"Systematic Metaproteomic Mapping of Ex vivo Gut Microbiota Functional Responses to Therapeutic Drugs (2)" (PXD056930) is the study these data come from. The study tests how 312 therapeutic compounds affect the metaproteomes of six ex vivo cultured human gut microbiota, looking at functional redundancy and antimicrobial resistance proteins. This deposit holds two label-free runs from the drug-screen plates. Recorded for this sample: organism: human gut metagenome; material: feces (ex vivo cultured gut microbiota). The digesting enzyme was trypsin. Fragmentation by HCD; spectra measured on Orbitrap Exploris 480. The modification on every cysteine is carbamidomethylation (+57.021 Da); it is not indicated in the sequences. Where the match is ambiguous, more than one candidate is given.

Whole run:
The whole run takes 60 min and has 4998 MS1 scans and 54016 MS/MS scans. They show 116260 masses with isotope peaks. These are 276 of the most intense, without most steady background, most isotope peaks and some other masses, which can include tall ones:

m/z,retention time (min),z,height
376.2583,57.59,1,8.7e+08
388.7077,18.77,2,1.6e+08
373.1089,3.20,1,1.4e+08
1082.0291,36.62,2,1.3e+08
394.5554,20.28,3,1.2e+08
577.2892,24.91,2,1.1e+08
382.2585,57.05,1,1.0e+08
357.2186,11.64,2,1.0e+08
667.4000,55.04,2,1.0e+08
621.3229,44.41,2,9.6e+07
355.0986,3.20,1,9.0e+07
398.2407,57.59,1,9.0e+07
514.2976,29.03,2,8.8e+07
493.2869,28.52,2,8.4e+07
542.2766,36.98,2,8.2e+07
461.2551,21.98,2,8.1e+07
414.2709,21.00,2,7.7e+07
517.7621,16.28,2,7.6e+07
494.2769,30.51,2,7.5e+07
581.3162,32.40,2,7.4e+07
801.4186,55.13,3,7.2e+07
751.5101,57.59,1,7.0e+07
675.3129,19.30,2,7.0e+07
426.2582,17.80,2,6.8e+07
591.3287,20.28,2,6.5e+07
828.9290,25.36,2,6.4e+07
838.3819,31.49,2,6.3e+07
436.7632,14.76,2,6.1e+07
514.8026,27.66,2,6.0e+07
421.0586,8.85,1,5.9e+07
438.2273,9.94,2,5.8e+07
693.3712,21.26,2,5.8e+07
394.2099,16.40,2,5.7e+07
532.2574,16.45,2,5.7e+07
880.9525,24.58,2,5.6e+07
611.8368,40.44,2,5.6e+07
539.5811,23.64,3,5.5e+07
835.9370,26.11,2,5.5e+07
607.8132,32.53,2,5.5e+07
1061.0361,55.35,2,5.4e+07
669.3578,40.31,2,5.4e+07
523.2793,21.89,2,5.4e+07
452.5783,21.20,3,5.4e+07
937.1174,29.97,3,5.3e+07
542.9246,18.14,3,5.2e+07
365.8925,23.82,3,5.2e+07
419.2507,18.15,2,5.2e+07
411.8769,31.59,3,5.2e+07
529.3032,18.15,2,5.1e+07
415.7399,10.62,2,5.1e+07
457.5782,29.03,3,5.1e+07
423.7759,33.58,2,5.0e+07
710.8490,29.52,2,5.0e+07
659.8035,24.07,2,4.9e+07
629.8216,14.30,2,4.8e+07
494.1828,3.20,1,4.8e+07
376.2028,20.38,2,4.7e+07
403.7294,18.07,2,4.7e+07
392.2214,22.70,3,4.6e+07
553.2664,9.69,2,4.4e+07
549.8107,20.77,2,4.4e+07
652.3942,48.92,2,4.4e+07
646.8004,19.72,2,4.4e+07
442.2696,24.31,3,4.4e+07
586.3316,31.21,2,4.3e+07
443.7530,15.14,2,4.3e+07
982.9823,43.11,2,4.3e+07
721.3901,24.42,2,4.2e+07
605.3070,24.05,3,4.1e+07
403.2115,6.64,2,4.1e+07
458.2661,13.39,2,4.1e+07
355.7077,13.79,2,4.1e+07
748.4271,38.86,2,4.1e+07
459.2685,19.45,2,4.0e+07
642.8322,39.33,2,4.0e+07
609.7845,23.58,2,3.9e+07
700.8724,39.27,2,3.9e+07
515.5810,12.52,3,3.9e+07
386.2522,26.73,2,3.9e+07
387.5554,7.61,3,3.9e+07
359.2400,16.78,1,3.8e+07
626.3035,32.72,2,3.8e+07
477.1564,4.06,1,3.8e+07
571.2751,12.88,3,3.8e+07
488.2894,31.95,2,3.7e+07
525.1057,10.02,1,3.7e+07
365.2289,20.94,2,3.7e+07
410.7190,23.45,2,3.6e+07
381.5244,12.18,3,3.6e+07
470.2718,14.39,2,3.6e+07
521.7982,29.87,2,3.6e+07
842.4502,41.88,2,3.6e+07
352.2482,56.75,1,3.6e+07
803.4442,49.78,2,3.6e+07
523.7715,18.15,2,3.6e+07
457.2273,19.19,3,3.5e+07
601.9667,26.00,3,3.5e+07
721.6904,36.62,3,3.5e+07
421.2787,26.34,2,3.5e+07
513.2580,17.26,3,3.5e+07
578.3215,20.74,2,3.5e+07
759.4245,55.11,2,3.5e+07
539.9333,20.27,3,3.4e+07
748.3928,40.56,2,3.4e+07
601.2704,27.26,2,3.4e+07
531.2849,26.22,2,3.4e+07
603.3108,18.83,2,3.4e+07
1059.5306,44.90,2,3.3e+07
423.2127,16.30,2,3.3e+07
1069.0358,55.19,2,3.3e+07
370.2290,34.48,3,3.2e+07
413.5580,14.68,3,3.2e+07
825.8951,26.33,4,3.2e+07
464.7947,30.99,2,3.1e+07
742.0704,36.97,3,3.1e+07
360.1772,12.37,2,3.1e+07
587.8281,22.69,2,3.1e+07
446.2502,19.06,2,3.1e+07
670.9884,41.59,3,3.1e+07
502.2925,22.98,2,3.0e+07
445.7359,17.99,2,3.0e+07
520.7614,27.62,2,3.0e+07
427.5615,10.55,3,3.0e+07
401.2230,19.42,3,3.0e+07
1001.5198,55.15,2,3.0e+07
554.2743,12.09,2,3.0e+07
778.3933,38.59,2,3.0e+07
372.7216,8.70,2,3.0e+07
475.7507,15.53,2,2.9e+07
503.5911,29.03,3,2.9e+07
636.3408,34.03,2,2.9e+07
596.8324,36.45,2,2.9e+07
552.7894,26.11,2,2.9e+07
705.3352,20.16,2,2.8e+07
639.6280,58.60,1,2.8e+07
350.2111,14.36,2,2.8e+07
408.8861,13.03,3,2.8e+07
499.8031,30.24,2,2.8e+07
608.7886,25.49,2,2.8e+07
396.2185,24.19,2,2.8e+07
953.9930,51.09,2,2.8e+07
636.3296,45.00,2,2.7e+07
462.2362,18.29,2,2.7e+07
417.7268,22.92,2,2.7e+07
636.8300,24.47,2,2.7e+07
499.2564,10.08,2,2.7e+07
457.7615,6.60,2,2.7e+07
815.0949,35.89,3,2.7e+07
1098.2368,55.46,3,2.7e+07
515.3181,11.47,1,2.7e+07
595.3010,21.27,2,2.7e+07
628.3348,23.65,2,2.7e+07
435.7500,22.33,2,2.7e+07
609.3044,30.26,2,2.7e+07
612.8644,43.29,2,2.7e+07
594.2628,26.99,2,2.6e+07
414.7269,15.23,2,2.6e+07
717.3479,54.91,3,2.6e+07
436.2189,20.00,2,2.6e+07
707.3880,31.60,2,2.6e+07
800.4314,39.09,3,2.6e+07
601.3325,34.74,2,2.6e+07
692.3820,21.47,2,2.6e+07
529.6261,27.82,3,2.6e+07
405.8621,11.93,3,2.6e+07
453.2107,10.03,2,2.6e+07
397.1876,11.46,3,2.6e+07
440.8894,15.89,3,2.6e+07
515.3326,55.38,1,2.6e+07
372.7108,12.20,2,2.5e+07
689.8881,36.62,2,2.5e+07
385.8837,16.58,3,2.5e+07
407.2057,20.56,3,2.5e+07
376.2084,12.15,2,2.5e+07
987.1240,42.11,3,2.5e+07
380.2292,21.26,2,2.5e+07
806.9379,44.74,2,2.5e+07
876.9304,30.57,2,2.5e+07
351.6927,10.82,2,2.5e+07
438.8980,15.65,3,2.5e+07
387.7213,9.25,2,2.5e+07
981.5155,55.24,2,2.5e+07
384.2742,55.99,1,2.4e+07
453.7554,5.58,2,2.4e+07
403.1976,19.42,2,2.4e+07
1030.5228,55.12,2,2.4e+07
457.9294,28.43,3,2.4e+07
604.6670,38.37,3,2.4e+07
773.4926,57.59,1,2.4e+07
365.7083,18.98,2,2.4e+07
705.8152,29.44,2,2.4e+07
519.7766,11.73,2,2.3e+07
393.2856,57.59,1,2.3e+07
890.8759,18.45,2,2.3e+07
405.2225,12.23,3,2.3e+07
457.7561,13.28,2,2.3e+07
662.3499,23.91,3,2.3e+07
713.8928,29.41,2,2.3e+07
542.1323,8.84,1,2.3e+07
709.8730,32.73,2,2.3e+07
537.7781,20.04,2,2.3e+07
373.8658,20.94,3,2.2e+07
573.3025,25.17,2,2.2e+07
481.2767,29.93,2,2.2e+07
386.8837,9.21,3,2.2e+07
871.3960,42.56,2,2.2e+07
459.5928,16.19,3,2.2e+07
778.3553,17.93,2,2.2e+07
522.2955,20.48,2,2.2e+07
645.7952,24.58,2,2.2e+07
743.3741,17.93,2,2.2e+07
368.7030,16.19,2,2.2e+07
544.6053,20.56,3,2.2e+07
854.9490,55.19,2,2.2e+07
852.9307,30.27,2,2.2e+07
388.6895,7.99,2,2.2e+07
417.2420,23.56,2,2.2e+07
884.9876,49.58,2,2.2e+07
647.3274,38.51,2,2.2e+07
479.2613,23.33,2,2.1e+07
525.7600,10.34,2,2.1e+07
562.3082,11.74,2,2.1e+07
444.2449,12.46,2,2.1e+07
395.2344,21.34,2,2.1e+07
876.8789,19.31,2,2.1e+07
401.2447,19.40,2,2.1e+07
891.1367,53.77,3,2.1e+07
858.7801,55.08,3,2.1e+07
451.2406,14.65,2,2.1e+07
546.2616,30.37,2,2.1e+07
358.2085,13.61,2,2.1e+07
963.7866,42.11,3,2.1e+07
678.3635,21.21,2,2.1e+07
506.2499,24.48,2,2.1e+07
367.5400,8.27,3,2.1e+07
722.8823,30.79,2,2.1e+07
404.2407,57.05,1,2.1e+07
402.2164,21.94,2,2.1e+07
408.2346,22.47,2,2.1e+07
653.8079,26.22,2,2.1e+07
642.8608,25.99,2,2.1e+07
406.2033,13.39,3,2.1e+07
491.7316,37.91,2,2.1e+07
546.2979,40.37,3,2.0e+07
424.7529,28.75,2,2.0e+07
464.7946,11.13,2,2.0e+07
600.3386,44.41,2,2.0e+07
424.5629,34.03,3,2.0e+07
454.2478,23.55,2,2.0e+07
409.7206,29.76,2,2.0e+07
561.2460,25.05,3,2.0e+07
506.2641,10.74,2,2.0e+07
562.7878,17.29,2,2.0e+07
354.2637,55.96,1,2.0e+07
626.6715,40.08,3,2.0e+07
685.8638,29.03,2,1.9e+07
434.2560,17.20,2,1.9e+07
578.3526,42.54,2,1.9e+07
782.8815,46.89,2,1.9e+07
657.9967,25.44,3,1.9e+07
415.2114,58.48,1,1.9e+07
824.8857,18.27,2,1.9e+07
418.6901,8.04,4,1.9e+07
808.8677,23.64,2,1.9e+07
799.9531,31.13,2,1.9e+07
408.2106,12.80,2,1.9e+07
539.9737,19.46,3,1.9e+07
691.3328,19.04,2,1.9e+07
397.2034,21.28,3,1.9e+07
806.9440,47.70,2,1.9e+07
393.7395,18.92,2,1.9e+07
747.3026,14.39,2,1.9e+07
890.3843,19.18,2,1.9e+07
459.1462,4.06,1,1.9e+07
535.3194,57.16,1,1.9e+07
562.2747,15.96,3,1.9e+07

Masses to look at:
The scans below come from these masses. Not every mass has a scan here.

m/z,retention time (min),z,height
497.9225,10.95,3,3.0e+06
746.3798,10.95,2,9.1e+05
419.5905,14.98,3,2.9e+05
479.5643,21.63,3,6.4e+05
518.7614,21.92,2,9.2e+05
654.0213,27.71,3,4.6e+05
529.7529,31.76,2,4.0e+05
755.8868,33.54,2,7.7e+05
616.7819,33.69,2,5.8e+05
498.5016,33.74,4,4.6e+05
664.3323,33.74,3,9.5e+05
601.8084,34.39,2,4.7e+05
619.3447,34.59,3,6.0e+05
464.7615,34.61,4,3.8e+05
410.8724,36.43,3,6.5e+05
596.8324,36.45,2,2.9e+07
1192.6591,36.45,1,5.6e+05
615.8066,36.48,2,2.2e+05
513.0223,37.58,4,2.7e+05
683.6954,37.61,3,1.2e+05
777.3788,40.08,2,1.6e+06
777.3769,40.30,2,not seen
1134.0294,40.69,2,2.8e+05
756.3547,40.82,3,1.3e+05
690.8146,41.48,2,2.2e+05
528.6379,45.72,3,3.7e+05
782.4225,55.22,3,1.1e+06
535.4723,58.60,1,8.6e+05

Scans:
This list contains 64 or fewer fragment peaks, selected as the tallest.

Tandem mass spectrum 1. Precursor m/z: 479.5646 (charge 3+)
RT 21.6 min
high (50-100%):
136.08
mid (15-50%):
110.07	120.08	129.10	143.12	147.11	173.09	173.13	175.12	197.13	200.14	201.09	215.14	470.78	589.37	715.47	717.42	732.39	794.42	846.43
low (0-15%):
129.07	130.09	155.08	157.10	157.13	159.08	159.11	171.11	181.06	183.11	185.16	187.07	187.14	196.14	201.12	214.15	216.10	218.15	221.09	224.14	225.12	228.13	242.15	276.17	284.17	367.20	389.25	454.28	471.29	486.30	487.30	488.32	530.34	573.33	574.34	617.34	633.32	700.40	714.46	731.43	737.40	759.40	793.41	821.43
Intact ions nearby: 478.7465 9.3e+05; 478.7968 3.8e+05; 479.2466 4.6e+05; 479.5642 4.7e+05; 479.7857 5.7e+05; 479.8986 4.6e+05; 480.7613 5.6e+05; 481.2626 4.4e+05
Fragment ions: 110.07 is imm. H, 120.08 is imm. F, 129.10 is y1-H2O, 130.09 is y1-NH3, 136.08 is imm. Y, 147.11 is y1, 216.10 is b2, 284.17 is y2, 617.34 is y5, 821.43 is y7
ID: SQAEAEGFYAVHK
P(correct): 90%

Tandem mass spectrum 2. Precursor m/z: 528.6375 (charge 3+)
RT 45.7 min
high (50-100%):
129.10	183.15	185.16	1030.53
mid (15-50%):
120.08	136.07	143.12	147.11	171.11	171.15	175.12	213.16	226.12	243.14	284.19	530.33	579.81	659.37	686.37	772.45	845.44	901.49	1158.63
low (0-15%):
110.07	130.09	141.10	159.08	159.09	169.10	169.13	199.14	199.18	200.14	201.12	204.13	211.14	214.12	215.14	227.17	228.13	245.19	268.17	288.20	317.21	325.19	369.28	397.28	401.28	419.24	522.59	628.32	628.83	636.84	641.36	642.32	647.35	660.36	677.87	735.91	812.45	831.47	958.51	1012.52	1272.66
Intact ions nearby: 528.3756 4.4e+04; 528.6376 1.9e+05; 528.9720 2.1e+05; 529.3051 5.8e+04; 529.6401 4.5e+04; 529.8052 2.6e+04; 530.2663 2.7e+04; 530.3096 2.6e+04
Fragment ions: 171.15 is int VV-CO, 175.12 is y1, 185.16 is a2, 199.14 is int VV, 199.18 is int LL-CO, 213.16 is b2, 214.12 is int VN, 227.17 is int LL, 243.14 is int NK, 288.20 is y2, 401.28 is y3, 530.33 is y4, 579.81 is y9++, 628.32 is y10-NH3++, 628.83 is y10-NH3++ isotope, 636.84 is y10++, 641.36 is y5-H2O, 659.37 is y5, 686.37 is y11++, 735.91 is y12++, 772.45 is y6, 812.45 is b7, 901.49 is y7, 1012.52 is y8-H2O, 1030.53 is y8, 1158.63 is y9, 1272.66 is y10
ID: IVVNKEEIEELLR
P(correct): 99%

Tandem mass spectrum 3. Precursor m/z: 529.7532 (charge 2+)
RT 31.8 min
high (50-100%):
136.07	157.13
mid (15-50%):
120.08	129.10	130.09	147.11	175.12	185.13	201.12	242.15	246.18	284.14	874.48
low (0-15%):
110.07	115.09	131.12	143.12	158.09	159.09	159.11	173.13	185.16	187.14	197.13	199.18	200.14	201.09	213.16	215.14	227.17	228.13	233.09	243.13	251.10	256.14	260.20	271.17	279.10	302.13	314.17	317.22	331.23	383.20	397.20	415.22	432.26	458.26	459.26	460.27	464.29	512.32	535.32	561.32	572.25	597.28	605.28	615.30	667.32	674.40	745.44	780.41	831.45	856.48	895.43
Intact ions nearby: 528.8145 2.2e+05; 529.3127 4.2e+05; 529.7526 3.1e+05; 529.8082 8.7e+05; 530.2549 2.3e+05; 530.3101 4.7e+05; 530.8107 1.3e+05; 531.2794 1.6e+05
Fragment ions: 120.08 is imm. F, 129.10 is y1-H2O, 130.09 is y1-NH3, 136.07 is imm. Y, 147.11 is y1, 251.10 is a2, 260.20 is y2, 279.10 is b2, 317.22 is y3, 464.29 is y4, 535.32 is y5, 780.41 is y7, 895.43 is y8
ID: YDNMAFGLK
P(correct): 99%

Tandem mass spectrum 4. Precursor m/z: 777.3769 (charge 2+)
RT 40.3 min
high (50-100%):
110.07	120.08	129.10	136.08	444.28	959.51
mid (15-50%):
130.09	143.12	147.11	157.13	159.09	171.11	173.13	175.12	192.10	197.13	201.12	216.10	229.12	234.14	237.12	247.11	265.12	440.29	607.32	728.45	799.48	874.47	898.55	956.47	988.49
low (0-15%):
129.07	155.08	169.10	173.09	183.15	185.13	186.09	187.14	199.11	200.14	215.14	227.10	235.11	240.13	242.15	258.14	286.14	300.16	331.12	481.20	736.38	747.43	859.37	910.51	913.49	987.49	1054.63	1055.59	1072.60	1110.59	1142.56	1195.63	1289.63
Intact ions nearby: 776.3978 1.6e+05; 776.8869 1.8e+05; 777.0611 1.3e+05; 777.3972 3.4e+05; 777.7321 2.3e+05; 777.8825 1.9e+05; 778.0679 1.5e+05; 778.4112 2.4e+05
Fragment ions: 120.08 is imm. F, 129.10 is y1-H2O, 130.09 is y1-NH3, 136.08 is imm. Y, 147.11 is y1, 234.14 is y2, 237.12 is a2, 247.11 is b2-H2O, 265.12 is b2, 444.28 is y4, 481.20 is b4-H2O, 736.38 is y6, 956.47 is y8, 1142.56 is y10, 1289.63 is y11
ID: YTFSVGYEYPLSK
P(correct): 99%

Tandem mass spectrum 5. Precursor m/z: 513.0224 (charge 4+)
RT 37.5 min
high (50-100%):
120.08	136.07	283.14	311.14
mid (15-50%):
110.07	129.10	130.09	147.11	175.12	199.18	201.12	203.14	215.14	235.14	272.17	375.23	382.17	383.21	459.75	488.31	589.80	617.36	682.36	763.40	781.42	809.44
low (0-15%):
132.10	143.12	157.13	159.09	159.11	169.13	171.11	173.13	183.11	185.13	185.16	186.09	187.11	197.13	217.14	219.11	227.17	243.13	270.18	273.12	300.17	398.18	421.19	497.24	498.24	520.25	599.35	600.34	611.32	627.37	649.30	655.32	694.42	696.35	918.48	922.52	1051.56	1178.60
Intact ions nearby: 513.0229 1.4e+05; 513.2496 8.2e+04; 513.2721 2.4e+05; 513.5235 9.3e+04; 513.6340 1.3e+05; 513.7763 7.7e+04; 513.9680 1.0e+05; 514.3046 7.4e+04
Fragment ions: 110.07 is imm. H, 136.07 is imm. Y, 159.11 is a2, 175.12 is y1, 187.11 is b2, 273.12 is int SAN, 383.21 is y3, 398.18 is int PYH, 459.75 is y8++, 498.24 is y4, 589.80 is y10++, 611.32 is y5, 655.32 is y11++, 682.36 is y6, 781.42 is y7, 918.48 is y8, 1178.60 is y10
ID: VSANAALIMPYHVALDHAR
P(correct): 99%

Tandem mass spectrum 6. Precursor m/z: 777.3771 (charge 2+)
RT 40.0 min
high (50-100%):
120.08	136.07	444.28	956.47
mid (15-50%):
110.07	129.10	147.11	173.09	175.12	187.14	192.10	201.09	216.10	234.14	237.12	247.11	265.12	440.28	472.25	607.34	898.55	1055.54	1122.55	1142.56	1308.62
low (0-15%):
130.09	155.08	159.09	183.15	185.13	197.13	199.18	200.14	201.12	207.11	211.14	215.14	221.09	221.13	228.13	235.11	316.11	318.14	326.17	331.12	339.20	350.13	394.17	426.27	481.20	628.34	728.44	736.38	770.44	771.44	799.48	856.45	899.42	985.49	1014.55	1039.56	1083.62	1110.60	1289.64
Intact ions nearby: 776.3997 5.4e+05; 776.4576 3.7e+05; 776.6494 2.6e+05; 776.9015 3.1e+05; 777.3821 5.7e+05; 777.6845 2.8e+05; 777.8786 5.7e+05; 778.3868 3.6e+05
Same precursor as scan 4 and at about the same time. Shared peaks include that scan's b2, y1, y2, y4, y6, y8, y10 and y11.
Fragment ions: 120.08 is imm. F, 129.10 is y1-H2O, 130.09 is y1-NH3, 136.07 is imm. Y, 147.11 is y1, 183.15 is int PL-CO, 201.12 is int LS, 207.11 is int FS-CO, 211.14 is int PL, 221.09 is int GY, 234.14 is y2, 235.11 is int FS, 237.12 is a2, 247.11 is b2-H2O, 265.12 is b2, 350.13 is int GYE, 394.17 is b3-H2O, 426.27 is y4-H2O, 444.28 is y4, 481.20 is b4-H2O, 607.34 is y5, 736.38 is y6, 956.47 is y8, 1055.54 is y9, 1142.56 is y10, 1289.64 is y11
ID: YTFSVGYEYPLSK
P(correct): 99%

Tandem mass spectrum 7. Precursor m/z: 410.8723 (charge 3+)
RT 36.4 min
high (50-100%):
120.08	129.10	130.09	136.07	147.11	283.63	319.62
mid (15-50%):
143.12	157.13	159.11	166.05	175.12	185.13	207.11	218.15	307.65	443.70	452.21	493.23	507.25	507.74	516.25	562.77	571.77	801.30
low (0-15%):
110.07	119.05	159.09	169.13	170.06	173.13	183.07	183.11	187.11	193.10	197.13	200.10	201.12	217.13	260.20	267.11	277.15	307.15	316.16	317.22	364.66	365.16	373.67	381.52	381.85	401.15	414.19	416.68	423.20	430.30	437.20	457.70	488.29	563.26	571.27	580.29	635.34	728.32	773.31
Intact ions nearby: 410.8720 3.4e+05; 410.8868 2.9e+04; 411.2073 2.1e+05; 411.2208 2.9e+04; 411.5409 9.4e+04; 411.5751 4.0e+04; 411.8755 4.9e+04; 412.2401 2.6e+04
Fragment ions: 129.10 is y1-H2O, 130.09 is y1-NH3, 136.07 is imm. Y, 147.11 is y1, 159.11 is y3++, 183.07 is b2-NH3, 200.10 is b2, 201.12 is y2-NH3, 218.15 is y2, 317.22 is y3, 364.66 is y6-H2O++, 365.16 is y6-NH3++, 373.67 is y6++, 414.19 is y7-H2O++, 423.20 is y7++, 430.30 is y4, 507.25 is y9-H2O++, 507.74 is y9-NH3++, 516.25 is y9++, 571.27 is y10-H2O++, 571.77 is y10-NH3++, 728.32 is y6-H2O, 773.31 is a7, 801.30 is b7
ID: AQSVVDYLVAK plus a calcium ion in place of two protons (+37.947 Da), site not determined
P(correct): 90%

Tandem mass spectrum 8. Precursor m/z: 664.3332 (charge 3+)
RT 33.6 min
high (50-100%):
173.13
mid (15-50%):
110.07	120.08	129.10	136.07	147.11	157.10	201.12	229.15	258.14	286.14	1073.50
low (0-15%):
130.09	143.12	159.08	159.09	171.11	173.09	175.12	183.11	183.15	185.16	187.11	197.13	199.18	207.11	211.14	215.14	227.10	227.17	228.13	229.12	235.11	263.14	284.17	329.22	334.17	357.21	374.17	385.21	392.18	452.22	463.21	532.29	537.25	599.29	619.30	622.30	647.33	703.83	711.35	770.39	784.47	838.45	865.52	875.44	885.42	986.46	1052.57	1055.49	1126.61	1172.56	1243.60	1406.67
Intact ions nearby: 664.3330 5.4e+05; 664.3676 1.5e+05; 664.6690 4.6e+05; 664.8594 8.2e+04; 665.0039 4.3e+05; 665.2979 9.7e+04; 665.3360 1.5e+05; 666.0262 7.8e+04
Fragment ions: 110.07 is imm. H, 120.08 is imm. F, 129.10 is y1-H2O, 130.09 is y1-NH3, 136.07 is imm. Y, 143.12 is int LG-CO, 147.11 is y1, 157.10 is int GV, 171.11 is int LG, 173.13 is a2, 183.11 is b2-H2O, 187.11 is int VS, 201.12 is b2, 207.11 is int YA-CO, 229.12 is int VE, 235.11 is int YA, 258.14 is b3, 263.14 is int VY, 284.17 is y2, 286.14 is int GVE, 329.22 is a4, 334.17 is int VYA, 357.21 is b4, 374.17 is int EVY-H2O, 385.21 is int GVEV, 392.18 is int EVY, 463.21 is int EVYA, 532.29 is y4, 537.25 is y9++, 622.30 is y11++, 703.83 is y12++, 770.39 is y6, 885.42 is y7, 986.46 is y8, 1055.49 is y9-H2O, 1073.50 is y9, 1172.56 is y10, 1243.60 is y11, 1406.67 is y12
ID: SLGVEVYAVSTDTHFTHK
P(correct): 99%

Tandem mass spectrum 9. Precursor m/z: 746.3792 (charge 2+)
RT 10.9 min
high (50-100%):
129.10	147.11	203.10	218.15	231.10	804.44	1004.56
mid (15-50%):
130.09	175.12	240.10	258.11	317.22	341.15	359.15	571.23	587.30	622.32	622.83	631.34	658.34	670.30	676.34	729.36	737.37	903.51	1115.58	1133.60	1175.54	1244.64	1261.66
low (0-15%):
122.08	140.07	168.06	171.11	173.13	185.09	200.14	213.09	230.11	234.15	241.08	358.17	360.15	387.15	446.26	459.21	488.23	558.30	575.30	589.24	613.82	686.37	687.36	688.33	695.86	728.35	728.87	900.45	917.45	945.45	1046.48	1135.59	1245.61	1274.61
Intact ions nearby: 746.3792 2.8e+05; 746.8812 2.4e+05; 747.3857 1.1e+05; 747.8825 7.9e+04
Fragment ions: 129.10 is y1-H2O, 130.09 is y1-NH3, 147.11 is y1, 171.11 is int VA, 200.14 is y2-H2O, 203.10 is a2, 213.09 is b2-H2O, 218.15 is y2, 230.11 is int EQ-CO, 231.10 is b2, 240.10 is int EQ-H2O, 258.11 is int EQ, 317.22 is y3, 341.15 is b3-H2O, 359.15 is b3, 387.15 is int EQE, 446.26 is y4, 459.21 is int TEEV, 488.23 is int KTEE, 558.30 is y10-H2O++, 571.23 is b5-H2O, 575.30 is y5, 589.24 is b5, 622.32 is y11-H2O++, 622.83 is y11-NH3++, 631.34 is y11++, 658.34 is y6-H2O, 670.30 is b6-H2O, 676.34 is y6, 695.86 is y12++, 737.37 is prec-H2O++, 804.44 is y7, 903.51 is y8, 917.45 is b8, 1004.56 is y9, 1046.48 is b9, 1115.58 is y10-H2O, 1133.60 is y10, 1175.54 is b10, 1244.64 is y11-NH3, 1261.66 is y11, 1274.61 is b11
ID: TEQETVKTEEVAK
P(correct): 99%

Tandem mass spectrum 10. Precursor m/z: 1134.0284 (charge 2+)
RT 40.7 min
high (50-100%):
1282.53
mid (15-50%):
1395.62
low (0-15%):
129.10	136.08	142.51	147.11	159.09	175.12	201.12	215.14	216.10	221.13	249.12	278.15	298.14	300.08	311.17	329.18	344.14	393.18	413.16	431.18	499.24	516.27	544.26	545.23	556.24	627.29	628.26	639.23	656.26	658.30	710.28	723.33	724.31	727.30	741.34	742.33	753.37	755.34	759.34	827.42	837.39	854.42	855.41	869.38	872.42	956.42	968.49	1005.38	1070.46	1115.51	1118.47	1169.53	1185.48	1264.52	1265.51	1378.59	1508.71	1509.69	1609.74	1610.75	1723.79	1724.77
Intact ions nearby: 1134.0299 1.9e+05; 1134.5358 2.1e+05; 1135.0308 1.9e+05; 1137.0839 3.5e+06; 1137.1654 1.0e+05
Fragment ions: 129.10 is y1-H2O, 136.08 is imm. Y, 147.11 is y1, 201.12 is a2, 215.14 is int TL, 216.10 is int NT, 278.15 is y2, 311.17 is int LNT-H2O, 329.18 is int LNT, 344.14 is b3, 393.18 is y3, 413.16 is b4-H2O, 431.18 is b4, 516.27 is a5, 544.26 is b5, 556.24 is y4, 627.29 is y5, 656.26 is int PDNSNQ, 658.30 is b6, 741.34 is b7-H2O, 742.33 is b7-NH3, 755.34 is y6, 759.34 is b7, 854.42 is b8-H2O, 855.41 is b8-NH3, 869.38 is y7, 872.42 is b8, 956.42 is y8, 968.49 is b9-NH3, 1070.46 is y9, 1185.48 is y10, 1264.52 is y11-H2O, 1265.51 is y11-NH3, 1282.53 is y11, 1378.59 is y12-NH3, 1395.62 is y12, 1508.71 is y13, 1609.74 is y14, 1610.75 is y14 isotope, 1723.79 is y15
ID: IDDSLNTLLPDNSNQAYDMK
P(correct): 99%

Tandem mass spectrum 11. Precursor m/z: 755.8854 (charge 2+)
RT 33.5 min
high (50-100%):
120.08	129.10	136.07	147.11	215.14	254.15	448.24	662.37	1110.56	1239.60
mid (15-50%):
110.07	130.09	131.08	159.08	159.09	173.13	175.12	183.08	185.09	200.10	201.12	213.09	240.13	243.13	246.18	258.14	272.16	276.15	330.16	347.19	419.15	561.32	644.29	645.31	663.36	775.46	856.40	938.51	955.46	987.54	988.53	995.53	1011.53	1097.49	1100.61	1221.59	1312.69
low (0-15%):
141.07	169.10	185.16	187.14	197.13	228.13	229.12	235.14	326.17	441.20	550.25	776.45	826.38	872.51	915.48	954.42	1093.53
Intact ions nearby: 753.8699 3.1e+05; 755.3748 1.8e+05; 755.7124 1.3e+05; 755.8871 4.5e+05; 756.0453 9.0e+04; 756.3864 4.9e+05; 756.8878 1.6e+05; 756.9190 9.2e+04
Fragment ions: 129.10 is y1-H2O, 130.09 is y1-NH3, 131.08 is a2, 136.07 is imm. Y, 141.07 is b2-H2O, 147.11 is y1, 159.08 is b2, 173.13 is int SL-CO, 187.14 is int LT-CO, 197.13 is int LT-H2O, 201.12 is int SL, 215.14 is int LT, 243.13 is int LE, 254.15 is b3-H2O, 258.14 is y2-H2O, 272.16 is b3, 276.15 is y2, 330.16 is y3-NH3, 347.19 is y3, 448.24 is y4, 561.32 is y5, 662.37 is y6, 775.46 is y7, 938.51 is y8, 995.53 is y9, 1093.53 is y10-NH3, 1110.56 is y10, 1221.59 is y11-H2O, 1239.60 is y11
ID: ASLEN[Deamidated]GYLTITAEK
P(correct): 99%

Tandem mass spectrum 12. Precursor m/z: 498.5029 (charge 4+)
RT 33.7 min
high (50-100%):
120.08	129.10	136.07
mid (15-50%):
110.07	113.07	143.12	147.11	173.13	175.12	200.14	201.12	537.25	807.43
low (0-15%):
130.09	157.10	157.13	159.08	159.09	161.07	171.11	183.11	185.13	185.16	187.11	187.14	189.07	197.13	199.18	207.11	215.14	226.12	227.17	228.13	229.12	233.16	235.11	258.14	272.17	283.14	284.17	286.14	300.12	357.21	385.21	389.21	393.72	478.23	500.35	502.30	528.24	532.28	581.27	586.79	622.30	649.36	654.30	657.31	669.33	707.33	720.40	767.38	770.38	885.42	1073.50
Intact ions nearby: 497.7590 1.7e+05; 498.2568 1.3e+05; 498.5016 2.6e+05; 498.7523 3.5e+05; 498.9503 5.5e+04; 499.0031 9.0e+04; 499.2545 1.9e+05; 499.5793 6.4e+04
Same neutral mass as scan 8, in a different charge state and at about the same time. Shared peaks include scan 8's y1, y2, y4, y6, y7, y9, y9++ and y11++.
Fragment ions: 110.07 is imm. H, 120.08 is imm. F, 129.10 is y1-H2O, 130.09 is y1-NH3, 136.07 is imm. Y, 143.12 is int LG-CO, 147.11 is y1, 157.10 is int GV, 171.11 is int LG, 173.13 is a2, 183.11 is b2-H2O, 187.11 is int VS, 201.12 is b2, 207.11 is int YA-CO, 229.12 is int VE, 235.11 is int YA, 258.14 is b3, 284.17 is y2, 286.14 is int GVE, 357.21 is b4, 385.21 is y3, 528.24 is y9-H2O++, 532.28 is y4, 537.25 is y9++, 586.79 is y10++, 622.30 is y11++, 669.33 is y5, 770.38 is y6, 885.42 is y7, 1073.50 is y9
ID: SLGVEVYAVSTDTHFTHK
P(correct): 99%

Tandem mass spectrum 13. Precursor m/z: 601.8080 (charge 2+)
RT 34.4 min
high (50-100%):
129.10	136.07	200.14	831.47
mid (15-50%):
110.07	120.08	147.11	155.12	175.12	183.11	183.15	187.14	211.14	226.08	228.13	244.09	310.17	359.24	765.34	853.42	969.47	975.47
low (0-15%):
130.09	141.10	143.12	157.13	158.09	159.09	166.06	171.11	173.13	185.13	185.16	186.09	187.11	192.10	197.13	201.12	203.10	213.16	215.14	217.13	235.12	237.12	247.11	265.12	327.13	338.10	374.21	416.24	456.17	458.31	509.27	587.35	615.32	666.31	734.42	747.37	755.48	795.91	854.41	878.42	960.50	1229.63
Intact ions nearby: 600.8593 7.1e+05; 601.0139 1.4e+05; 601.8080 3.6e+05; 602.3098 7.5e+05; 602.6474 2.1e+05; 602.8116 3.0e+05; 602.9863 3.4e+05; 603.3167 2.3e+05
Fragment ions: 129.10 is y1-H2O, 130.09 is y1-NH3, 136.07 is imm. Y, 147.11 is y1, 200.14 is a2, 228.13 is b2, 310.17 is y2, 456.17 is int YYE, 666.31 is int PIYYE, 765.34 is y5, 878.42 is y6, 975.47 is y7
ID: NLPIYYEYK
P(correct): 99%

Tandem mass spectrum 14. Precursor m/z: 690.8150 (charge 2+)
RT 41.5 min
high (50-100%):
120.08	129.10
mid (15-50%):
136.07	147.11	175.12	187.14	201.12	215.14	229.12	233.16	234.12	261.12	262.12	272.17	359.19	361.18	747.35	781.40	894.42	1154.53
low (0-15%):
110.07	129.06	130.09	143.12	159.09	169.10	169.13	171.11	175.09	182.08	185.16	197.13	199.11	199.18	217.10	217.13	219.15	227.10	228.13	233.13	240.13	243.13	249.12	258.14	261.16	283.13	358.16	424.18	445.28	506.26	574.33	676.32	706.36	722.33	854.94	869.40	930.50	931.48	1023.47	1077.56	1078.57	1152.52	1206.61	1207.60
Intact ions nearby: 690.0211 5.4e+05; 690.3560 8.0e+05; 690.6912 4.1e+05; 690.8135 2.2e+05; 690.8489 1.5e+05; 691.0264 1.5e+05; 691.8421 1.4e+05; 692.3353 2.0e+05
Fragment ions: 120.08 is imm. F, 175.12 is y1, 201.12 is a2, 229.12 is b2, 240.13 is int SAV-H2O, 258.14 is int SAV, 358.16 is b3, 676.32 is y6, 747.35 is y7, 894.42 is y8, 1023.47 is y9, 1152.52 is y10
ID: DLEEFASAVEDR
P(correct): 99%
Probably mixed in: NFVFPEKEFNELEAARK/3 at m/z 690.02, with 147.11 is y1, 262.12 is b2, 361.18 is b3, 445.28 is y4, 930.50 is y8, 1077.56 is y9, 1206.61 is y10

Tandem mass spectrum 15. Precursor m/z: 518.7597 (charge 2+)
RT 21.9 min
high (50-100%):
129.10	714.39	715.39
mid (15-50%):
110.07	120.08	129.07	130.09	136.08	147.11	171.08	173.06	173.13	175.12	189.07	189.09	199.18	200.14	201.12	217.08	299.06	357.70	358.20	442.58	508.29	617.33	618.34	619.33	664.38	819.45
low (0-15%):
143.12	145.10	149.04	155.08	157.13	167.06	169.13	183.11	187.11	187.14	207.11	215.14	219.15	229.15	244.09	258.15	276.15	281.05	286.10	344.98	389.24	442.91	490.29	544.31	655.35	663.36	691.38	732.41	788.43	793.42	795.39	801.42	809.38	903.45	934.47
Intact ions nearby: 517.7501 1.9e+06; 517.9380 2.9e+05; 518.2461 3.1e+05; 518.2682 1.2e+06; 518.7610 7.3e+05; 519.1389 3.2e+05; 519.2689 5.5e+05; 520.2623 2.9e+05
Fragment ions: 129.10 is y1-H2O, 130.09 is y1-NH3, 147.11 is y1, 189.09 is a2, 217.08 is b2, 258.15 is y2-H2O, 276.15 is y2, 286.10 is b3-H2O, 358.20 is y6-NH3++, 389.24 is y3, 490.29 is y4, 619.33 is y5, 715.39 is y6-NH3, 732.41 is y6, 819.45 is y7, 934.47 is y8
ID: TDSLETLEK selected as M+1
P(correct): 90%

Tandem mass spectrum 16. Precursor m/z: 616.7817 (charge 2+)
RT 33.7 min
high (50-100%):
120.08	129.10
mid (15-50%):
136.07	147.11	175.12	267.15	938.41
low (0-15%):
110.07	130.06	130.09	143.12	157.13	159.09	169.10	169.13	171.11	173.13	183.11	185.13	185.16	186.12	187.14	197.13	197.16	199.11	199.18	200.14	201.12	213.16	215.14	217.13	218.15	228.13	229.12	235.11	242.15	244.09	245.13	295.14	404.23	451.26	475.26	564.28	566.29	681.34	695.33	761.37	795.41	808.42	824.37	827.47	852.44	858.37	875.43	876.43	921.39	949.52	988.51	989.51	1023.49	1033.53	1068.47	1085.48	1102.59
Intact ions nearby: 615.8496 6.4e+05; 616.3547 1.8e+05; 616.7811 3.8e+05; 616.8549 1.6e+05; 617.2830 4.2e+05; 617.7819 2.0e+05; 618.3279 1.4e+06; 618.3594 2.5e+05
Fragment ions: 120.08 is imm. F, 136.07 is imm. Y, 175.12 is y1, 244.09 is int NE, 267.15 is a2, 295.14 is b2, 451.26 is y3, 566.29 is y4, 695.33 is y5, 824.37 is y6, 921.39 is y7-NH3, 938.41 is y7, 1068.47 is y8-NH3, 1085.48 is y8
ID: FFNEEDYIR
P(correct): 75%
Competing matches: FFNEEDYLR, 25%

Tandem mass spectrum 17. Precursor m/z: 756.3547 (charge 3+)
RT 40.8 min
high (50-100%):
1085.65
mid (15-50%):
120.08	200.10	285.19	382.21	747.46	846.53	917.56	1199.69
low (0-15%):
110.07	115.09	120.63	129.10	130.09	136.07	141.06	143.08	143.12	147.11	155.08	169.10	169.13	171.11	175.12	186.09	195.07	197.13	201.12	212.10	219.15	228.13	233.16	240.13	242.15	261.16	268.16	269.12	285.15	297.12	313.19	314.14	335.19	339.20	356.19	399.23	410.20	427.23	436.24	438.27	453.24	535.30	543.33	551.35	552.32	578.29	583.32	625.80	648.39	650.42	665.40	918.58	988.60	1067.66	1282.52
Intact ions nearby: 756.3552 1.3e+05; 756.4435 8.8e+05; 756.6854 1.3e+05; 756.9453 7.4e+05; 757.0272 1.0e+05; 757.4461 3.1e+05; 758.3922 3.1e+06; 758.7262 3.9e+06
Fragment ions: 129.10 is y1-H2O, 130.09 is y1-NH3, 136.07 is imm. Y, 147.11 is y1, 201.12 is a2, 314.14 is y5++, 1282.52 is y11
ID: IDDSLNTLLPDNSNQAYDMK
P(correct): 60%
Probably mixed in: AAGLNPAAVVLVTSTK/2 at m/z 756.44, with 143.08 is b2, 200.10 is b3, 313.19 is b4, 335.19 is y3, 427.23 is b5, 535.30 is y5, 747.46 is y7, 846.53 is y8, 917.56 is y9, 1199.69 is y12

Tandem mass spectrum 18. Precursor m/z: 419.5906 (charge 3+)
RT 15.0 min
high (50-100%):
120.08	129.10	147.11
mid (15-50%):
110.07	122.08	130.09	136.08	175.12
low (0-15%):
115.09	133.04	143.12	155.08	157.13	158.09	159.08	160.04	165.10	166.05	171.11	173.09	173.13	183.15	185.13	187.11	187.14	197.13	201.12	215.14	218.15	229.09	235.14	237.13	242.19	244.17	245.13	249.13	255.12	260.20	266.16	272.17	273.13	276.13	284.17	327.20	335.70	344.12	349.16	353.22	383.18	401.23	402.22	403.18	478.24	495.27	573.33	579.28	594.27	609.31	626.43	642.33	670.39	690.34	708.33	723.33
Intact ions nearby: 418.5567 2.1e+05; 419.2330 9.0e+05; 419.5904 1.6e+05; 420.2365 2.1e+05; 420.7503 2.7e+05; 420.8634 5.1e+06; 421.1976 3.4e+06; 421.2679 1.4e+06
Fragment ions: 129.10 is y1-H2O, 130.09 is y1-NH3, 147.11 is y1, 242.19 is b2, 260.20 is y2, 353.22 is b3-H2O
ID: KLEEAGAKVALK
P(correct): 50%
Competing matches: LTKQDNLALIK, 5%

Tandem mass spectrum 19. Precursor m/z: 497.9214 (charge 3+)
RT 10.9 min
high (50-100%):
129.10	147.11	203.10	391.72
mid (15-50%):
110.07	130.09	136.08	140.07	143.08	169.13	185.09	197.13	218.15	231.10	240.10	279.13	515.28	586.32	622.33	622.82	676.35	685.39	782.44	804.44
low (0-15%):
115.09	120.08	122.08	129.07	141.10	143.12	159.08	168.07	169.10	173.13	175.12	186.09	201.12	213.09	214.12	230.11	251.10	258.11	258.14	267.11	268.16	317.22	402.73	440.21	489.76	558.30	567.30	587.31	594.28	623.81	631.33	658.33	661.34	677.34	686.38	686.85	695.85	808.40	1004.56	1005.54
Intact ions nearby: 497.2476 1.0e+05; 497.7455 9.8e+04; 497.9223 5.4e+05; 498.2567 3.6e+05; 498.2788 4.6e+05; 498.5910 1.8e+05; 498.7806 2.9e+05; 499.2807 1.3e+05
The same neutral mass as scan 9, in a different charge state and at about the same time. Recurring here: that scan's y1, y2, y3, y6, y7, y9, y11++ and y12++.
Fragment ions: 129.10 is y1-H2O, 130.09 is y1-NH3, 147.11 is y1, 201.12 is y2-NH3, 203.10 is a2, 213.09 is b2-H2O, 218.15 is y2, 231.10 is b2, 317.22 is y3, 402.73 is y7++, 558.30 is y10-H2O++, 567.30 is y10++, 622.33 is y11-H2O++, 622.82 is y11-NH3++, 631.33 is y11++, 658.33 is y6-H2O, 676.35 is y6, 686.85 is y12-H2O++, 695.85 is y12++, 804.44 is y7, 1004.56 is y9
ID: TEQETVKTEEVAK
P(correct): 99%

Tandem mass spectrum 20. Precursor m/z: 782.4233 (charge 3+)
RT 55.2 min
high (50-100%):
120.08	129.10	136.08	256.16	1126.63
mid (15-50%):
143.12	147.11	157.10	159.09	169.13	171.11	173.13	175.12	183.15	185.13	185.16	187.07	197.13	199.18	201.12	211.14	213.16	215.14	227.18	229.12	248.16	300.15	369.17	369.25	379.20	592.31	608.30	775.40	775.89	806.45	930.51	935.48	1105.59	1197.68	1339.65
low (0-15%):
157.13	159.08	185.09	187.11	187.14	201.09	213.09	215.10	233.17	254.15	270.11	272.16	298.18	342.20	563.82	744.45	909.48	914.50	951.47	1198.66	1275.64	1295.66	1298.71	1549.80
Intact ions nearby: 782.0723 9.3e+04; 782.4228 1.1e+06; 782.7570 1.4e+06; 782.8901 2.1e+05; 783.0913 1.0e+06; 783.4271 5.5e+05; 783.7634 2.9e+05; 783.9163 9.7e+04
Fragment ions: 120.08 is imm. F, 129.10 is y1-H2O, 147.11 is y1, 159.08 is a2, 159.09 is imm. W, 187.07 is b2, 272.16 is a3, 300.15 is b3, 563.82 is y10++, 744.45 is y7, 930.51 is y8, 1126.63 is y10, 1197.68 is y11, 1298.71 is y12
ID: ADLFSILADTTAPVWNAANVKK
P(correct): 90%

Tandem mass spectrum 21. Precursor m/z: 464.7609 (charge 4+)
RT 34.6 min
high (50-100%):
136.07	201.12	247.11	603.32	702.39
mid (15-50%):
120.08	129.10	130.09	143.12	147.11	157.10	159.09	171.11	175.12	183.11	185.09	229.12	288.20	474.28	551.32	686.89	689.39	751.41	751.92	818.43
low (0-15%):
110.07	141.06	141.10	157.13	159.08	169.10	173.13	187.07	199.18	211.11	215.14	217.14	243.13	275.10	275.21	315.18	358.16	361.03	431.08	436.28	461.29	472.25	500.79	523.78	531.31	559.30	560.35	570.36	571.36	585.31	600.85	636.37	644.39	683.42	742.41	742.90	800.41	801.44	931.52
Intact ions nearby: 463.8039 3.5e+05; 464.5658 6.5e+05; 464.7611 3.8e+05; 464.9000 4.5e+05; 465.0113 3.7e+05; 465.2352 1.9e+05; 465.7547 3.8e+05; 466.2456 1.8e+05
Fragment ions: 157.10 is a2, 175.12 is y1, 185.09 is b2, 436.28 is y7++, 500.79 is y8++, 551.32 is y9++, 600.85 is y10++, 636.37 is y11++, 644.39 is y5, 686.89 is y12++, 742.41 is y13-H2O++, 742.90 is y13-NH3++, 751.41 is y13++, 751.92 is y13++ isotope
ID: SPAVETAVTEKVEALRR
P(correct): 99%

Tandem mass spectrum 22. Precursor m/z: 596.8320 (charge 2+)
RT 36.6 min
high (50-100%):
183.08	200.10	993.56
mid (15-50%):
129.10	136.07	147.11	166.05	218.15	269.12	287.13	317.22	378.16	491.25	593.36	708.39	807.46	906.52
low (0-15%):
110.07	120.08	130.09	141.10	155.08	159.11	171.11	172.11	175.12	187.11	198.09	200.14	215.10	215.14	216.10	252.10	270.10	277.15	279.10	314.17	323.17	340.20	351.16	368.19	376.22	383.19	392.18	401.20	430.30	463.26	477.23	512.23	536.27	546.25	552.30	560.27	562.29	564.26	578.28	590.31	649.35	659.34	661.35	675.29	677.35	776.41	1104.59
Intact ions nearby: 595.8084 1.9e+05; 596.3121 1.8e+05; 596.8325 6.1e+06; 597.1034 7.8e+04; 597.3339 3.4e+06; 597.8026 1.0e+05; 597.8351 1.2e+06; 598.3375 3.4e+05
Relative to scan 7, the neutral mass is about 37.95 Da lighter. Recurring here: scan 7's b2, y1, y2, y3 and y4.
Fragment ions: 129.10 is y1-H2O, 130.09 is y1-NH3, 136.07 is imm. Y, 147.11 is y1, 159.11 is int SV-CO, 171.11 is int VA, 172.11 is a2, 183.08 is b2-NH3, 187.11 is int SV, 198.09 is int QS-H2O, 200.10 is b2, 215.10 is int VD, 216.10 is int QS, 218.15 is y2, 269.12 is b3-H2O, 270.10 is b3-NH3, 277.15 is int YL, 279.10 is int DY, 287.13 is b3, 314.17 is int VVD, 317.22 is y3, 368.19 is b4-H2O, 376.22 is int YLV, 378.16 is int VDY, 392.18 is int DYL, 401.20 is int SVVD, 430.30 is y4, 477.23 is int VVDY, 491.25 is int VDYL, 552.30 is y10-H2O++, 593.36 is y5, 708.39 is y6, 807.46 is y7, 906.52 is y8, 993.56 is y9, 1104.59 is y10-NH3
ID: AQSVVDYLVAK
P(correct): 99%

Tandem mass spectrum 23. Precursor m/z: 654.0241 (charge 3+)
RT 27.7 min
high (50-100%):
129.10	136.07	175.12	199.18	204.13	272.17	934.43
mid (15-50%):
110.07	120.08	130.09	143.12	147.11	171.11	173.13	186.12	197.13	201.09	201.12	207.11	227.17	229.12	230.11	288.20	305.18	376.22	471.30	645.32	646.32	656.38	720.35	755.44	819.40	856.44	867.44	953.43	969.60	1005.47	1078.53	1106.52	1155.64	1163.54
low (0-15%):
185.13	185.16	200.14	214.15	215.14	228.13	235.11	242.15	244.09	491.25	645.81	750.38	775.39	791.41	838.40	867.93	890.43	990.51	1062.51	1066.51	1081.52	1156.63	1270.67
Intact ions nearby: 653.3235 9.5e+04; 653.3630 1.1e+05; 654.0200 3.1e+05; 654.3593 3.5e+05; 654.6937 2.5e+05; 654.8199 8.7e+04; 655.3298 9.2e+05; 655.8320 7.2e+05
Fragment ions: 136.07 is imm. Y, 175.12 is y1, 199.18 is a2, 227.17 is b2, 471.30 is y4, 656.38 is y6, 750.38 is y14++, 755.44 is y7, 867.44 is y16++, 969.60 is y9, 1155.64 is y11, 1270.67 is y12
ID: IIAYTQDGETLVGQPAKR
P(correct): 99%

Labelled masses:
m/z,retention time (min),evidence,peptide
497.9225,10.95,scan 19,TEQETVKTEEVAK
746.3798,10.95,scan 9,TEQETVKTEEVAK
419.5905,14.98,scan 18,KLEEAGAKVALK (uncertain)
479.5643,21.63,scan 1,SQAEAEGFYAVHK
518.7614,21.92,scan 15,TDSLETLEK selected as M+1
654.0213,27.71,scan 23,IIAYTQDGETLVGQPAKR
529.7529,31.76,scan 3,YDNMAFGLK
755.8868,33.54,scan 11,ASLEN[Deamidated]GYLTITAEK
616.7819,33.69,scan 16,FFNEEDYIR (I or L uncertain)
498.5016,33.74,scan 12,SLGVEVYAVSTDTHFTHK
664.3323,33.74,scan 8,SLGVEVYAVSTDTHFTHK
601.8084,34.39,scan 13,NLPIYYEYK
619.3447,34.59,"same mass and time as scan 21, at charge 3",SPAVETAVTEKVEALRR
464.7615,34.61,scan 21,SPAVETAVTEKVEALRR
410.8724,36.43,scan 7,AQSVVDYLVAK with a calcium ion in place of two protons (+37.947 Da) (unlocalised)
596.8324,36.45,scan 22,AQSVVDYLVAK
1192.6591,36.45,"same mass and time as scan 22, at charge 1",AQSVVDYLVAK
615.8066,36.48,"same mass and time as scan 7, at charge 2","AQSVVDYLVAK and a calcium ion in place of two protons (+37.947 Da), position not fixed by the fragments"
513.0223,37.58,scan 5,VSANAALIMPYHVALDHAR
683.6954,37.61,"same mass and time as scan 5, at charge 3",VSANAALIMPYHVALDHAR
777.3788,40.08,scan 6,YTFSVGYEYPLSK
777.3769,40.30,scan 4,YTFSVGYEYPLSK
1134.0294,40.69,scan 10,IDDSLNTLLPDNSNQAYDMK
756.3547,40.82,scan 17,IDDSLNTLLPDNSNQAYDMK (uncertain)
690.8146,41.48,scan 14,DLEEFASAVEDR
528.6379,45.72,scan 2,IVVNKEEIEELLR
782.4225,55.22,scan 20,ADLFSILADTTAPVWNAANVKK
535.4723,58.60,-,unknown